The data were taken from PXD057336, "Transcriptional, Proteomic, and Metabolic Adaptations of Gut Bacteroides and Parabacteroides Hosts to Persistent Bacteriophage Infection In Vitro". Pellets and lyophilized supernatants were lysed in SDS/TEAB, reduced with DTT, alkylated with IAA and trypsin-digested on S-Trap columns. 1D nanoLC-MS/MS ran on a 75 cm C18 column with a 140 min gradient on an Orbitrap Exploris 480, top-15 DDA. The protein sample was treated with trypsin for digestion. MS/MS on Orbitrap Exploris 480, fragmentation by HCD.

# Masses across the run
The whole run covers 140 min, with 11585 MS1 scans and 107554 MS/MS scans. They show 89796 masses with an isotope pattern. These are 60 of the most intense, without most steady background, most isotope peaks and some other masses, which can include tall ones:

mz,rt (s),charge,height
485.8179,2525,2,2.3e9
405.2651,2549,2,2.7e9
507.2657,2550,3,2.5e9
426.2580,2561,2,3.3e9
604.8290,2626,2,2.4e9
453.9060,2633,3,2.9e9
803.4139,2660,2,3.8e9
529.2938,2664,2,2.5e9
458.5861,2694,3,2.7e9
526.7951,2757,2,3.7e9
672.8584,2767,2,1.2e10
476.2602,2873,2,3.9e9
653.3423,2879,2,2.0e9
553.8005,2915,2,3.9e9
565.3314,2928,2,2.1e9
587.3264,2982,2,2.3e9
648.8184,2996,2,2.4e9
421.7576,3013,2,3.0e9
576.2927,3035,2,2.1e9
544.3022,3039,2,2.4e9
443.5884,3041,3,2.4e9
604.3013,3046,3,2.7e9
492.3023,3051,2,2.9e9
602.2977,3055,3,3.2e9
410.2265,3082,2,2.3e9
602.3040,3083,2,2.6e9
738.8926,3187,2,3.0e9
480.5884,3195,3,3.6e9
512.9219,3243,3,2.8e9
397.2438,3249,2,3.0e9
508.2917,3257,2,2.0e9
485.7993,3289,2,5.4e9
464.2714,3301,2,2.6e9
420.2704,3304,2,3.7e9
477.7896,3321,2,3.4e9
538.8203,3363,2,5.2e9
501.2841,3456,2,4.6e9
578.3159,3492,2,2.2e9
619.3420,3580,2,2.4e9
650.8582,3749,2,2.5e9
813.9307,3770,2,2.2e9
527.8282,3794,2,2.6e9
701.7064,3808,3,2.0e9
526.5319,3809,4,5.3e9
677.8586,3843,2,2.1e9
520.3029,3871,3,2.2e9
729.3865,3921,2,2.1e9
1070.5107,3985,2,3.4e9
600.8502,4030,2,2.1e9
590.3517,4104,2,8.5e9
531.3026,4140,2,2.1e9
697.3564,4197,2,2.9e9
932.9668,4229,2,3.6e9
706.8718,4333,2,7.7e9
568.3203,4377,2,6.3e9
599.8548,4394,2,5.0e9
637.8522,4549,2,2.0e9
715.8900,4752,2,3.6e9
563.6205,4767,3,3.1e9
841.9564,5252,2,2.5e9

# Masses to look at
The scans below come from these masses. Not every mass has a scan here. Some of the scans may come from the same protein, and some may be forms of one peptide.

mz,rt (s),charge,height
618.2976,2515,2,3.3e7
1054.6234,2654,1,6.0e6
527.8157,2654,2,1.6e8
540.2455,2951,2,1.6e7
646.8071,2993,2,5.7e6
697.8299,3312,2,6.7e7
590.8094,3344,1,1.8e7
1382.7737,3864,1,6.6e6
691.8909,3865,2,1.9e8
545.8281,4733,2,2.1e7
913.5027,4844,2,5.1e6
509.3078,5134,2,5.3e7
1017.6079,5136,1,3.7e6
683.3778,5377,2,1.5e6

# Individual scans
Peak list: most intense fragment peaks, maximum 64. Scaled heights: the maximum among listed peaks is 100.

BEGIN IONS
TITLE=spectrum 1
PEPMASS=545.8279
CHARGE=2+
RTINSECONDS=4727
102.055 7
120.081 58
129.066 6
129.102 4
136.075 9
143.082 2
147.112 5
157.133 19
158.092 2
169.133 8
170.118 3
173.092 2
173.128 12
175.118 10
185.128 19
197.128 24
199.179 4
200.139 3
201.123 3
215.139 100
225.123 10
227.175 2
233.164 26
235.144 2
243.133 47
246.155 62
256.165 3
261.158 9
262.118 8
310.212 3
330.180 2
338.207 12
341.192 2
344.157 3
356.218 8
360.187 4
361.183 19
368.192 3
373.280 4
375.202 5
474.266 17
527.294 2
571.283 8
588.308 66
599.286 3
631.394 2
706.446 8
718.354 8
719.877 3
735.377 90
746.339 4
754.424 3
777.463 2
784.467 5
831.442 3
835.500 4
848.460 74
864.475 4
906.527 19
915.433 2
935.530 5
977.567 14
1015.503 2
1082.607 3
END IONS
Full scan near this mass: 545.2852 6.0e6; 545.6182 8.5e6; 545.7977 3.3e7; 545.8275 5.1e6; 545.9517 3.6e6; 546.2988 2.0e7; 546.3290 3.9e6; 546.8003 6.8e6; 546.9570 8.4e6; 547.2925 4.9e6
Fragment assignments: 147.112 -> y1 +K; 373.280 -> y3 +LL; 310.212 -> y5²⁺ +FV; 706.446 -> y6 +S; 906.527 -> y8 +AE; 977.567 -> y9 +A; 185.128 -> b2 +IA; 256.165 -> b3 +A; 129.102 -> y1-H2O; 157.133 -> a2; 102.055 -> immonium E; 120.081 -> immonium F
First choice: IAAESFVLLK [99%]
From: Periplasmic beta-glucosidase (DWX27_19860, A0AAQ0LPG1, Bacteroides intestinalis)
Another precursor seems to contribute: EILFNIDAR, 2+, precursor 545.80. Ions: 175.118 -> y1; 243.133 -> b2; 246.155 -> y2; 356.218 -> b3; 361.183 -> y3; 474.266 -> y4; 588.308 -> y5; 735.377 -> y6; 848.460 -> y7

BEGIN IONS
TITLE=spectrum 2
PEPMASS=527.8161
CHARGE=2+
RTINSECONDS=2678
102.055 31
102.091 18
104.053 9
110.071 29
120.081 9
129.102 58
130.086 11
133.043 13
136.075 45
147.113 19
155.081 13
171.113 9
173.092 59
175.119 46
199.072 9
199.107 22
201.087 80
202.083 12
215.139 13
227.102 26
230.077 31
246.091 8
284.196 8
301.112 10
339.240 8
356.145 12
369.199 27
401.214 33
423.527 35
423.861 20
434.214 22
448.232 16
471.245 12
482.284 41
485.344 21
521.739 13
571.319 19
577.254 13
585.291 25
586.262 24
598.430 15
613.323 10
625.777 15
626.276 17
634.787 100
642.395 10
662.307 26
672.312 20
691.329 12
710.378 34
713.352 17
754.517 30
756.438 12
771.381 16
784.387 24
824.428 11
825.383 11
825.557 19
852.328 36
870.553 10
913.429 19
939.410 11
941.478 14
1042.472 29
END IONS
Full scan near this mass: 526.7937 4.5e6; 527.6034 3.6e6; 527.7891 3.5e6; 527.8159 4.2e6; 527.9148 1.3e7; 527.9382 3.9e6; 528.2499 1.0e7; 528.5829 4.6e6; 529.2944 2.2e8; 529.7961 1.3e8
Fragment assignments: 147.113 -> y1 +K; 485.344 -> y4 +PLK; 598.430 -> y5 +L; 754.517 -> y7 +GV; 825.557 -> y8 +A; 230.077 -> b2 +ND; 301.112 -> b3 +A; 129.102 -> y1-H2O; 130.086 -> y1-NH3; 202.083 -> a2
First choice: NDAGVLPLKK [90%]
From: Periplasmic beta-glucosidase (DWX27_19860, A0AAQ0LPG1, Bacteroides intestinalis)
Another precursor seems to contribute: AELPEEEAQHC[Carbamidomethyl]IR, 3+, precursor 527.92. Ions: 175.119 -> y1; 201.087 -> b2; 448.232 -> y3; 585.291 -> y4; 713.352 -> y5; 784.387 -> y6; 913.429 -> y7; 1042.472 -> y8

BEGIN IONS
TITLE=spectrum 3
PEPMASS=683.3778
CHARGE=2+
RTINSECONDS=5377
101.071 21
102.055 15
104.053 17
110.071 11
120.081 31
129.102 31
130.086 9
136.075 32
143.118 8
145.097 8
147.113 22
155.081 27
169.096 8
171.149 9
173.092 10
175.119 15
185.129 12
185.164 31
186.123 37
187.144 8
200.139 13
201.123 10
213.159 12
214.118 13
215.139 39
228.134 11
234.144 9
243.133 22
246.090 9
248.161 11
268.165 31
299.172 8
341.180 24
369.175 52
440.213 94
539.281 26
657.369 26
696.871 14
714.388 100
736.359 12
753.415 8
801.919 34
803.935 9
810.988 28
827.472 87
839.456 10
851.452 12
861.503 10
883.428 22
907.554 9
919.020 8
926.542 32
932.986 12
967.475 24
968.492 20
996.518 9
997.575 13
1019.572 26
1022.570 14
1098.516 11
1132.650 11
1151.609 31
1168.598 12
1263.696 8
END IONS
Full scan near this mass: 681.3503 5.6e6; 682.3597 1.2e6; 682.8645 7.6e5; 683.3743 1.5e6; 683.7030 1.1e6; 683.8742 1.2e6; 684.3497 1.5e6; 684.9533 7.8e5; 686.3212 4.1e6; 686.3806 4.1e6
Fragment assignments: 175.119 -> y1 +R; 657.369 -> y6; 714.388 -> y7 +G; 827.472 -> y8 +I; 926.542 -> y9 +V; 997.575 -> y10 +A; 369.175 -> b4; 440.213 -> b5 +A; 539.281 -> b6 +V; 341.180 -> a4; 268.165 -> IGP internal; 101.071 -> immonium Q
First choice: [Gln->pyro-Glu]-QGTVAVIGPLGNTR [90%]
From: Periplasmic beta-glucosidase (DWX27_19860, A0AAQ0LPG1, Bacteroides intestinalis)

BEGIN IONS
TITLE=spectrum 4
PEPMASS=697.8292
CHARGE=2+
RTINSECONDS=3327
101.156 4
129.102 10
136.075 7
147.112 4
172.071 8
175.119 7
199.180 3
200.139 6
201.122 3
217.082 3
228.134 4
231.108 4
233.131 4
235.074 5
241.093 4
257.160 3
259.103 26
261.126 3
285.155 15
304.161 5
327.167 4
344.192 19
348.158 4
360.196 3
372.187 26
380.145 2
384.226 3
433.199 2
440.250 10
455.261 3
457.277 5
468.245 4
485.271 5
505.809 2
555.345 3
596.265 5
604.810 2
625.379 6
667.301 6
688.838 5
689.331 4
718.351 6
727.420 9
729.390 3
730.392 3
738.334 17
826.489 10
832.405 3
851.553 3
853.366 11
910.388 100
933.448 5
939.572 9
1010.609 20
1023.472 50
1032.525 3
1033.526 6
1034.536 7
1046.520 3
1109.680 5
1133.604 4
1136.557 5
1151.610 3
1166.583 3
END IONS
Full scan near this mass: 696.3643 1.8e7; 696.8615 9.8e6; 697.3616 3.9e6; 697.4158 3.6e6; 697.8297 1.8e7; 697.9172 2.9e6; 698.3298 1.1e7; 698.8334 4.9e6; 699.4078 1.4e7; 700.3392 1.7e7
Fragment assignments: 175.119 -> y1 +R; 304.161 -> y2 +E; 433.199 -> y3 +E; 596.265 -> y4 +Y; 667.301 -> y5 +A; 738.334 -> y6 +A; 853.366 -> y7 +D; 910.388 -> y8 +G; 1023.472 -> y9 +I; 1136.557 -> y10 +L; 259.103 -> b3 +GSN; 372.187 -> b4 +L; 485.271 -> b5 +I; 241.093 -> b3-H2O; 468.245 -> b5-NH3; 231.108 -> a3; 344.192 -> a4; 457.277 -> a5; 200.139 -> NL-CO internal; 228.134 -> NL internal; 136.075 -> immonium Y
First choice: GSNLIGDAAYEER [99%]
From: Periplasmic beta-glucosidase (DWX27_19860, A0AAQ0LPG1, Bacteroides intestinalis)
Another precursor seems to contribute: GNIVAIVGRPNVGK, 2+, precursor 697.42. Ions: 147.112 -> y1; 172.071 -> b2; 285.155 -> b3; 384.226 -> b4; 455.261 -> b5; 727.420 -> y7; 826.489 -> y8; 939.572 -> y9; 1010.609 -> y10; 1109.680 -> y11

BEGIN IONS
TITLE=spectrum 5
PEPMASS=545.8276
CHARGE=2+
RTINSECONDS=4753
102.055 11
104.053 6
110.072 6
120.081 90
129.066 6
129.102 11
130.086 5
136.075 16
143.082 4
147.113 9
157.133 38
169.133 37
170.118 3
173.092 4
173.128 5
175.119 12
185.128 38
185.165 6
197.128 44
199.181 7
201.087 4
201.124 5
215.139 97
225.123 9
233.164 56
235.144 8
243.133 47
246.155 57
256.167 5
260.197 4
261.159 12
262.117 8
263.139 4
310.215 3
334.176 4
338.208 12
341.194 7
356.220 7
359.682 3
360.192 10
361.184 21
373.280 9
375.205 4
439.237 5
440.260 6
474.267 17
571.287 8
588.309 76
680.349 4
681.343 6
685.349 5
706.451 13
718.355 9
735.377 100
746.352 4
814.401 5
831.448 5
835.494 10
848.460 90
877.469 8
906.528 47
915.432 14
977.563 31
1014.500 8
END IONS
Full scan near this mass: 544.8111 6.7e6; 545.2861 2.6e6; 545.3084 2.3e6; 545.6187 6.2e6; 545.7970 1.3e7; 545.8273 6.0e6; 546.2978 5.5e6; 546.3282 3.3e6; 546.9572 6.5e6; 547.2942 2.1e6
The same precursor as scan 1 and at about the same time. The peaks in common include that scan's b2, b3, y1, y3, y5²⁺, y6, y8 and y9.
Fragment assignments: 147.113 -> y1 +K; 260.197 -> y2 +L; 373.280 -> y3 +L; 310.215 -> y5²⁺ +FV; 706.451 -> y6 +S; 835.494 -> y7 +E; 906.528 -> y8 +A; 977.563 -> y9 +A; 185.128 -> b2 +IA; 256.167 -> b3 +A; 831.448 -> b8; 129.102 -> y1-H2O; 130.086 -> y1-NH3; 157.133 -> a2; 334.176 -> SFV internal; 102.055 -> immonium E; 120.081 -> immonium F
First choice: IAAESFVLLK [99%]
From: Periplasmic beta-glucosidase (DWX27_19860, A0AAQ0LPG1, Bacteroides intestinalis)
Another precursor seems to contribute: EILFNIDAR, 2+, precursor 545.80. Ions: 175.119 -> y1; 243.133 -> b2; 246.155 -> y2; 356.220 -> b3; 361.184 -> y3; 474.267 -> y4; 588.309 -> y5; 735.377 -> y6; 848.460 -> y7

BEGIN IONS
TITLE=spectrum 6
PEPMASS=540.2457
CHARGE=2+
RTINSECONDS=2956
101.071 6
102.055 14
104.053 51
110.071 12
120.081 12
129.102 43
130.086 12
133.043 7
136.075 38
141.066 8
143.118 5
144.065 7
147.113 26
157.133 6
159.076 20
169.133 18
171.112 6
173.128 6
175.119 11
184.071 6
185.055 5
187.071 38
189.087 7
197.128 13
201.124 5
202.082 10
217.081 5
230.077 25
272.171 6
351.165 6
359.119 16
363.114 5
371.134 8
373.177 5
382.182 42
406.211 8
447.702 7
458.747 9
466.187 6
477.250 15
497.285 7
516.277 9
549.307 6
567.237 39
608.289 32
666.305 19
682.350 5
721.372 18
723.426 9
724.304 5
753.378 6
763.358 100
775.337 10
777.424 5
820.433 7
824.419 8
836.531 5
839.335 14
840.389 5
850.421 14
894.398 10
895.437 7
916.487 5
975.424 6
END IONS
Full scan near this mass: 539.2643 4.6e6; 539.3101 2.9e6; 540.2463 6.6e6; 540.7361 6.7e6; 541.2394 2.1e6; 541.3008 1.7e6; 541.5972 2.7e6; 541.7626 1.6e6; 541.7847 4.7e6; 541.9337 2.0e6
Fragment assignments: 147.113 -> y1 +K; 406.211 -> y3 +C[Carbamidomethyl]V; 477.250 -> y4 +A; 608.289 -> y5 +M; 721.372 -> y6 +I; 850.421 -> y7 +E; 230.077 -> b2 +ND; 359.119 -> b3 +E; 129.102 -> y1-H2O; 130.086 -> y1-NH3; 202.082 -> a2; 363.114 -> MAC[Carbamidomethyl] internal; 102.055 -> immonium E; 104.053 -> immonium M; 133.043 -> immonium C(cam)
First choice: NDEIMAC[Carbamidomethyl]VK [99%]
From: Periplasmic beta-glucosidase (DWX27_19860, A0AAQ0LPG1, Bacteroides intestinalis)

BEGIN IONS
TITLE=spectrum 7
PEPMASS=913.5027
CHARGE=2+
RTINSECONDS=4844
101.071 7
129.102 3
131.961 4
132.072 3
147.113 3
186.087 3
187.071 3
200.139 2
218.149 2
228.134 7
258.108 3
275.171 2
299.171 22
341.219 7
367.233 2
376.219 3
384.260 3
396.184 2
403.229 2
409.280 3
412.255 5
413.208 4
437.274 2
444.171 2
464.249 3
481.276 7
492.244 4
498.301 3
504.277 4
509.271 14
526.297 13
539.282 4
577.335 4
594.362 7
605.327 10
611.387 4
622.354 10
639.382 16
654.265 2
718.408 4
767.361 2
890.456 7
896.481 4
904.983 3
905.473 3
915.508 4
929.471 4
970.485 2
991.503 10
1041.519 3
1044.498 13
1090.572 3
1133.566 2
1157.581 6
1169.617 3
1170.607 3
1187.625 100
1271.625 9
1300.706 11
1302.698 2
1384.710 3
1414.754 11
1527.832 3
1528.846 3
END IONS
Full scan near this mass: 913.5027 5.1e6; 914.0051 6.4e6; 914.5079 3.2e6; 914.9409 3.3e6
Fragment assignments: 147.113 -> y1 +K; 218.149 -> y2 +A; 403.229 -> y4 +GQ; 504.277 -> y5 +T; 605.327 -> y6 +T; 718.408 -> y7 +I; 890.456 -> y9 +GD; 991.503 -> y10 +T; 1090.572 -> y11 +V; 1187.625 -> y12 +P; 1300.706 -> y13 +L; 1414.754 -> y14 +N; 1527.832 -> y15 +L; 299.171 -> b3 +IGQ; 412.255 -> b4 +L; 526.297 -> b5 +N; 639.382 -> b6 +L; 129.102 -> y1-H2O; 200.139 -> y2-H2O; 1169.617 -> y12-H2O; 1170.607 -> y12-NH3; 509.271 -> b5-NH3; 622.354 -> b6-NH3; 384.260 -> a4; 498.301 -> a5; 611.387 -> a6; 904.983 -> precursor-NH3²⁺; 186.087 -> GQ internal; 228.134 -> LN internal; 341.219 -> LNL internal; 101.071 -> immonium Q; 1528.846 -> y15+i
First choice: IGQLNLPVTGDITTGQAK [99%]
From: Periplasmic beta-glucosidase (DWX27_19860, A0AAQ0LPG1, Bacteroides intestinalis)

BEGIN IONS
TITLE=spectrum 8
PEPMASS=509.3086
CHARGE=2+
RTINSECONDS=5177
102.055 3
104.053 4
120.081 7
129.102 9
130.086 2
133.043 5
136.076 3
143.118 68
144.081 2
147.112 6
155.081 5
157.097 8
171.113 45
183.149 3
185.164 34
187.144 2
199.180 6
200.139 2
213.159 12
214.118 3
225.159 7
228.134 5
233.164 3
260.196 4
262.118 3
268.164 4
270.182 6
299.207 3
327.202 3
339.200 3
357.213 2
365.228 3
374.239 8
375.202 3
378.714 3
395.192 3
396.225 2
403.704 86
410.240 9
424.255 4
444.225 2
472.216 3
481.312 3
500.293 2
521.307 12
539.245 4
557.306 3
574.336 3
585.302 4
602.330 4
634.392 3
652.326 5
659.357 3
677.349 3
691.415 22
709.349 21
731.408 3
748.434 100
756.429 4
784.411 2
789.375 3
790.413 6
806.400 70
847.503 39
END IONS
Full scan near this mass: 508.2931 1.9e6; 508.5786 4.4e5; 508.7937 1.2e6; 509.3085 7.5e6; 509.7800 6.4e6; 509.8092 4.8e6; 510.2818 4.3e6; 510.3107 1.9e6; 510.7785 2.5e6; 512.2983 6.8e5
Fragment assignments: 147.112 -> y1 +K; 260.196 -> y2 +L; 374.239 -> y3 +N; 521.307 -> y4 +F; 634.392 -> y5 +L; 691.415 -> y6 +G; 748.434 -> y7 +G; 847.503 -> y8 +V; 424.255 -> y8²⁺; 171.113 -> b2 +GL; 270.182 -> b3 +V; 327.202 -> b4 +G; 129.102 -> y1-H2O; 130.086 -> y1-NH3; 357.213 -> y3-NH3; 731.408 -> y7-NH3; 143.118 -> a2; 299.207 -> a4; 157.097 -> VG internal; 185.164 -> LV-CO internal; 200.139 -> NL-CO internal; 213.159 -> LV internal; 214.118 -> VGG internal; 228.134 -> NL internal; 262.118 -> FN internal; 375.202 -> LFN internal; 120.081 -> immonium F
First choice: GLVGGLFNLK [99%]
From: Periplasmic beta-glucosidase (DWX27_19860, A0AAQ0LPG1, Bacteroides intestinalis)

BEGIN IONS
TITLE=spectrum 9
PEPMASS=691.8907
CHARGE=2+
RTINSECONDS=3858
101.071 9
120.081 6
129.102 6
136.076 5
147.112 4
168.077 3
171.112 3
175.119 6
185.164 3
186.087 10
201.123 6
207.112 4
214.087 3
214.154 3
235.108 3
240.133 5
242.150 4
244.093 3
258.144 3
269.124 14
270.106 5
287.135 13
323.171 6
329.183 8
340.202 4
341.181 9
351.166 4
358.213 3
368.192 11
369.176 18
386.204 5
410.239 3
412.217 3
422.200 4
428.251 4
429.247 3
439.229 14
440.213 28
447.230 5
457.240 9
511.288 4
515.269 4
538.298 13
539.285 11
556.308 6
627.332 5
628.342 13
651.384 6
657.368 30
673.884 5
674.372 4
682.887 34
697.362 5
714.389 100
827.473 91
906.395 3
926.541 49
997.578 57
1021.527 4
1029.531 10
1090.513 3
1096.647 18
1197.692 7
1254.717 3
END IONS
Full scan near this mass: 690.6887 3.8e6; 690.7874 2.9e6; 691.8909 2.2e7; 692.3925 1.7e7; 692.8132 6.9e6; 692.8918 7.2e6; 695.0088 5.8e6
Relative to scan 3, the neutral mass is about 17.03 Da heavier. Recurring here: that scan's y1, y6, y7, y8, y9 and y10. Shifted by that mass: scan 3's b4 to 386.204, b5 to 457.240, b6 to 556.308.
Fragment assignments: 175.119 -> y1 +R; 447.230 -> y4 +GNT; 657.368 -> y6 +PL; 714.389 -> y7 +G; 827.473 -> y8 +I; 926.541 -> y9 +V; 997.578 -> y10 +A; 1096.647 -> y11 +V; 1197.692 -> y12 +T; 1254.717 -> y13 +G; 186.087 -> b2 +QG; 287.135 -> b3 +T; 386.204 -> b4 +V; 457.240 -> b5 +A; 556.308 -> b6 +V; 697.362 -> y7-NH3; 168.077 -> b2-H2O; 269.124 -> b3-H2O; 270.106 -> b3-NH3; 368.192 -> b4-H2O; 369.176 -> b4-NH3; 439.229 -> b5-H2O; 440.213 -> b5-NH3; 538.298 -> b6-H2O; 539.285 -> b6-NH3; 651.384 -> b7-H2O; 101.071 -> a1; 429.247 -> a5; 682.887 -> precursor-H2O²⁺; 171.112 -> VA internal; 201.123 -> TV internal; 240.133 -> GTV-H2O internal; 258.144 -> GTV internal; 329.183 -> GTVA internal
First choice: QGTVAVIGPLGNTR [99%]
From: Periplasmic beta-glucosidase (DWX27_19860, A0AAQ0LPG1, Bacteroides intestinalis)

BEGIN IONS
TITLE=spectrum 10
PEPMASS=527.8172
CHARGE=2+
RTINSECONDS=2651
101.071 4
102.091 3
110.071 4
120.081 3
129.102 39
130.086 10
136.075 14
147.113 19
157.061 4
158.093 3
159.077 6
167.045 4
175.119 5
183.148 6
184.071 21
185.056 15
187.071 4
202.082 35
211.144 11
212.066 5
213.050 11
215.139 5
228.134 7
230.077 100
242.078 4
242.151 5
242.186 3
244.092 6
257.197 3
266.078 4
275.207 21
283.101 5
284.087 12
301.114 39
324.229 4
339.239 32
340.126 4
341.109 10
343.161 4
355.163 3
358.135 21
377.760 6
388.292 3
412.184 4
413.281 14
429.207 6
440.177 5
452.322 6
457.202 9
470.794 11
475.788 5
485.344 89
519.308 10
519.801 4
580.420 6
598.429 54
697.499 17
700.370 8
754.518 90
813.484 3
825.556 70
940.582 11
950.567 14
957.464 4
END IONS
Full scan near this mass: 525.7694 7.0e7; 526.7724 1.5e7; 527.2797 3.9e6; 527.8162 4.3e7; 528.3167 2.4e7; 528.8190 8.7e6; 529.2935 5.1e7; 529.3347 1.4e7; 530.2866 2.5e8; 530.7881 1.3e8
The same precursor as scan 2 and at about the same time. The peaks in common include scan 2's b2, b3, y1, y4, y5, y7 and y8.
Fragment assignments: 147.113 -> y1 +K; 275.207 -> y2 +K; 388.292 -> y3 +L; 485.344 -> y4 +P; 598.429 -> y5 +L; 697.499 -> y6 +V; 754.518 -> y7 +G; 377.760 -> y7²⁺; 825.556 -> y8 +A; 413.281 -> y8²⁺; 940.582 -> y9 +D; 470.794 -> y9²⁺; 230.077 -> b2 +ND; 301.114 -> b3 +A; 358.135 -> b4 +G; 457.202 -> b5 +V; 129.102 -> y1-H2O; 130.086 -> y1-NH3; 257.197 -> y2-H2O; 212.066 -> b2-H2O; 213.050 -> b2-NH3; 283.101 -> b3-H2O; 284.087 -> b3-NH3; 340.126 -> b4-H2O; 341.109 -> b4-NH3; 440.177 -> b5-NH3; 202.082 -> a2; 429.207 -> a5; 159.077 -> DA-CO internal; 183.148 -> LP-CO internal; 187.071 -> DA internal; 211.144 -> LP internal; 228.134 -> AGV internal; 242.186 -> LK internal; 244.092 -> DAG internal; 324.229 -> LPL internal; 339.239 -> PLK internal; 343.161 -> DAGV internal; 452.322 -> LPLK internal
First choice: NDAGVLPLKK [99%]
From: Periplasmic beta-glucosidase (DWX27_19860, A0AAQ0LPG1, Bacteroides intestinalis)

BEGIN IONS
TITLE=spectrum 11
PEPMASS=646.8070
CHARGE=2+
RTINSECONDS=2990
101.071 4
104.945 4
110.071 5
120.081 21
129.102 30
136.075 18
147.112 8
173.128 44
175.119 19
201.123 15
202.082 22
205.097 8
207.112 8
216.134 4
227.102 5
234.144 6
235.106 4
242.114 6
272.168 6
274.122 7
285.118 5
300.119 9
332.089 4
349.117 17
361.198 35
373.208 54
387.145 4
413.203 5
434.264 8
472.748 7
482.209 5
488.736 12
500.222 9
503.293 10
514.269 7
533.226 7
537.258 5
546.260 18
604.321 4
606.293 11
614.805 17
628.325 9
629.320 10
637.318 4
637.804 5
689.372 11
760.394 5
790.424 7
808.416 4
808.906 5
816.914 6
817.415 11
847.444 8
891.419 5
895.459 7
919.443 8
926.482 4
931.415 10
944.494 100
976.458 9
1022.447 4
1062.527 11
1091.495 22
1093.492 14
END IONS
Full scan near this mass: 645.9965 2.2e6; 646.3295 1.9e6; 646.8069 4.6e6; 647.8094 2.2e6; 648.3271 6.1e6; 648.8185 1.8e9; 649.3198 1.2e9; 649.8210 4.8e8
Fragment assignments: 175.119 -> y1 +R; 503.293 -> y5; 689.372 -> y6 +W; 790.424 -> y7 +T; 847.444 -> y8 +G; 944.494 -> y9 +P; 472.748 -> y9²⁺; 202.082 -> b2 +SN; 349.117 -> b3 +M[Oxidation]; 926.482 -> y9-H2O; 537.258 -> y10-H2O²⁺; 285.118 -> b3-CH4SO; 332.089 -> b3-NH3; 614.805 -> precursor-CH4SO²⁺; 637.804 -> precursor-H2O²⁺
First choice: SNM[Oxidation]PGTWSVAAR [99%]
From: Periplasmic beta-glucosidase (DWX27_19860, A0AAQ0LPG1, Bacteroides intestinalis)

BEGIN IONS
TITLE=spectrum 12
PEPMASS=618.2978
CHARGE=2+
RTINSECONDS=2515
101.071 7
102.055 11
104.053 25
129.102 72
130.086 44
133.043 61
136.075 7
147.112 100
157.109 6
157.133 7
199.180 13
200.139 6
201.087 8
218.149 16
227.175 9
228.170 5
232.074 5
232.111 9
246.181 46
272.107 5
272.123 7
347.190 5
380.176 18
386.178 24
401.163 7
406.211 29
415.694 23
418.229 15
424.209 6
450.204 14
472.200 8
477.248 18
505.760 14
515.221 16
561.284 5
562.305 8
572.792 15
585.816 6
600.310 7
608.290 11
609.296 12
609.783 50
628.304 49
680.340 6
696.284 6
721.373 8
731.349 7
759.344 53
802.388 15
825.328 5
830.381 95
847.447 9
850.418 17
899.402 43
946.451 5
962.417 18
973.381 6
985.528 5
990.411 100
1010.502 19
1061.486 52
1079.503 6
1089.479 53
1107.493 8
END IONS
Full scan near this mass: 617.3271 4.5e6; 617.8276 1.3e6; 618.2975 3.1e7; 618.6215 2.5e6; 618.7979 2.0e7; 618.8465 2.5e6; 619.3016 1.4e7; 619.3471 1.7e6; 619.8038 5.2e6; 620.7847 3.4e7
Relative to scan 6, the neutral mass is about 156.10 Da heavier. Shared peaks include that scan's y1, y3, y4, y5, y6 and y7. Shifted by that mass: scan 6's b2 to 386.178 (b3 here), b3 to 515.221 (b4 here).
Fragment assignments: 147.112 -> y1 +K; 246.181 -> y2 +V; 406.211 -> y3 +C[Carbamidomethyl]; 477.248 -> y4 +A; 608.290 -> y5 +M; 721.373 -> y6 +I; 850.418 -> y7 +E; 386.178 -> b3 +RND; 515.221 -> b4 +E; 628.304 -> b5 +I; 759.344 -> b6 +M; 380.176 -> b6²⁺; 830.381 -> b7 +A; 415.694 -> b7²⁺; 990.411 -> b8 +C[Carbamidomethyl]; 1089.479 -> b9 +V; 129.102 -> y1-H2O; 130.086 -> y1-NH3; 228.170 -> y2-H2O; 973.381 -> b8-NH3; 600.310 -> a5; 731.349 -> a6; 802.388 -> a7; 962.417 -> a8; 1061.486 -> a9; 609.296 -> precursor-H2O²⁺; 609.783 -> precursor-NH3²⁺; 232.074 -> AC[Carbamidomethyl] internal; 472.200 -> NDEI internal; 102.055 -> immonium E; 104.053 -> immonium M; 133.043 -> immonium C(cam)
First choice: RNDEIMAC[Carbamidomethyl]VK [99%]
From: Periplasmic beta-glucosidase (DWX27_19860, A0AAQ0LPG1, Bacteroides intestinalis)

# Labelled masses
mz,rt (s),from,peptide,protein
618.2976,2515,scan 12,RNDEIMAC[Carbamidomethyl]VK,Periplasmic beta-glucosidase (A0AAQ0LPG1)
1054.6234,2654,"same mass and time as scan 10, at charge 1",NDAGVLPLKK,Periplasmic beta-glucosidase (A0AAQ0LPG1)
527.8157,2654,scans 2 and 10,NDAGVLPLKK,Periplasmic beta-glucosidase (A0AAQ0LPG1)
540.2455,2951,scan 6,NDEIMAC[Carbamidomethyl]VK,Periplasmic beta-glucosidase (A0AAQ0LPG1)
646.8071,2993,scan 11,SNM[Oxidation]PGTWSVAAR,Periplasmic beta-glucosidase (A0AAQ0LPG1)
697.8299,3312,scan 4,GSNLIGDAAYEER,Periplasmic beta-glucosidase (A0AAQ0LPG1)
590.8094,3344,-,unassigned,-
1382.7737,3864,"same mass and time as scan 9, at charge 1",QGTVAVIGPLGNTR,Periplasmic beta-glucosidase (A0AAQ0LPG1)
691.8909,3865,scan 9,QGTVAVIGPLGNTR,Periplasmic beta-glucosidase (A0AAQ0LPG1)
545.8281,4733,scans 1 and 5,IAAESFVLLK,Periplasmic beta-glucosidase (A0AAQ0LPG1)
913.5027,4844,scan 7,IGQLNLPVTGDITTGQAK,Periplasmic beta-glucosidase (A0AAQ0LPG1)
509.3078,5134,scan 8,GLVGGLFNLK,Periplasmic beta-glucosidase (A0AAQ0LPG1)
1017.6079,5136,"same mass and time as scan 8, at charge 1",GLVGGLFNLK,Periplasmic beta-glucosidase (A0AAQ0LPG1)
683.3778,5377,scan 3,[Gln->pyro-Glu]-QGTVAVIGPLGNTR,Periplasmic beta-glucosidase (A0AAQ0LPG1)

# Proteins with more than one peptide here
- Scans 1, 2, 3, 4, 5, 6, 7, 8, 9, 10, 11 and 12: 9 peptides of Periplasmic beta-glucosidase (DWX27_19860, A0AAQ0LPG1, Bacteroides intestinalis). These scans cover residues 48-65, 76-85, 204-213, 391-436 and 462-474 of its 1189 residues.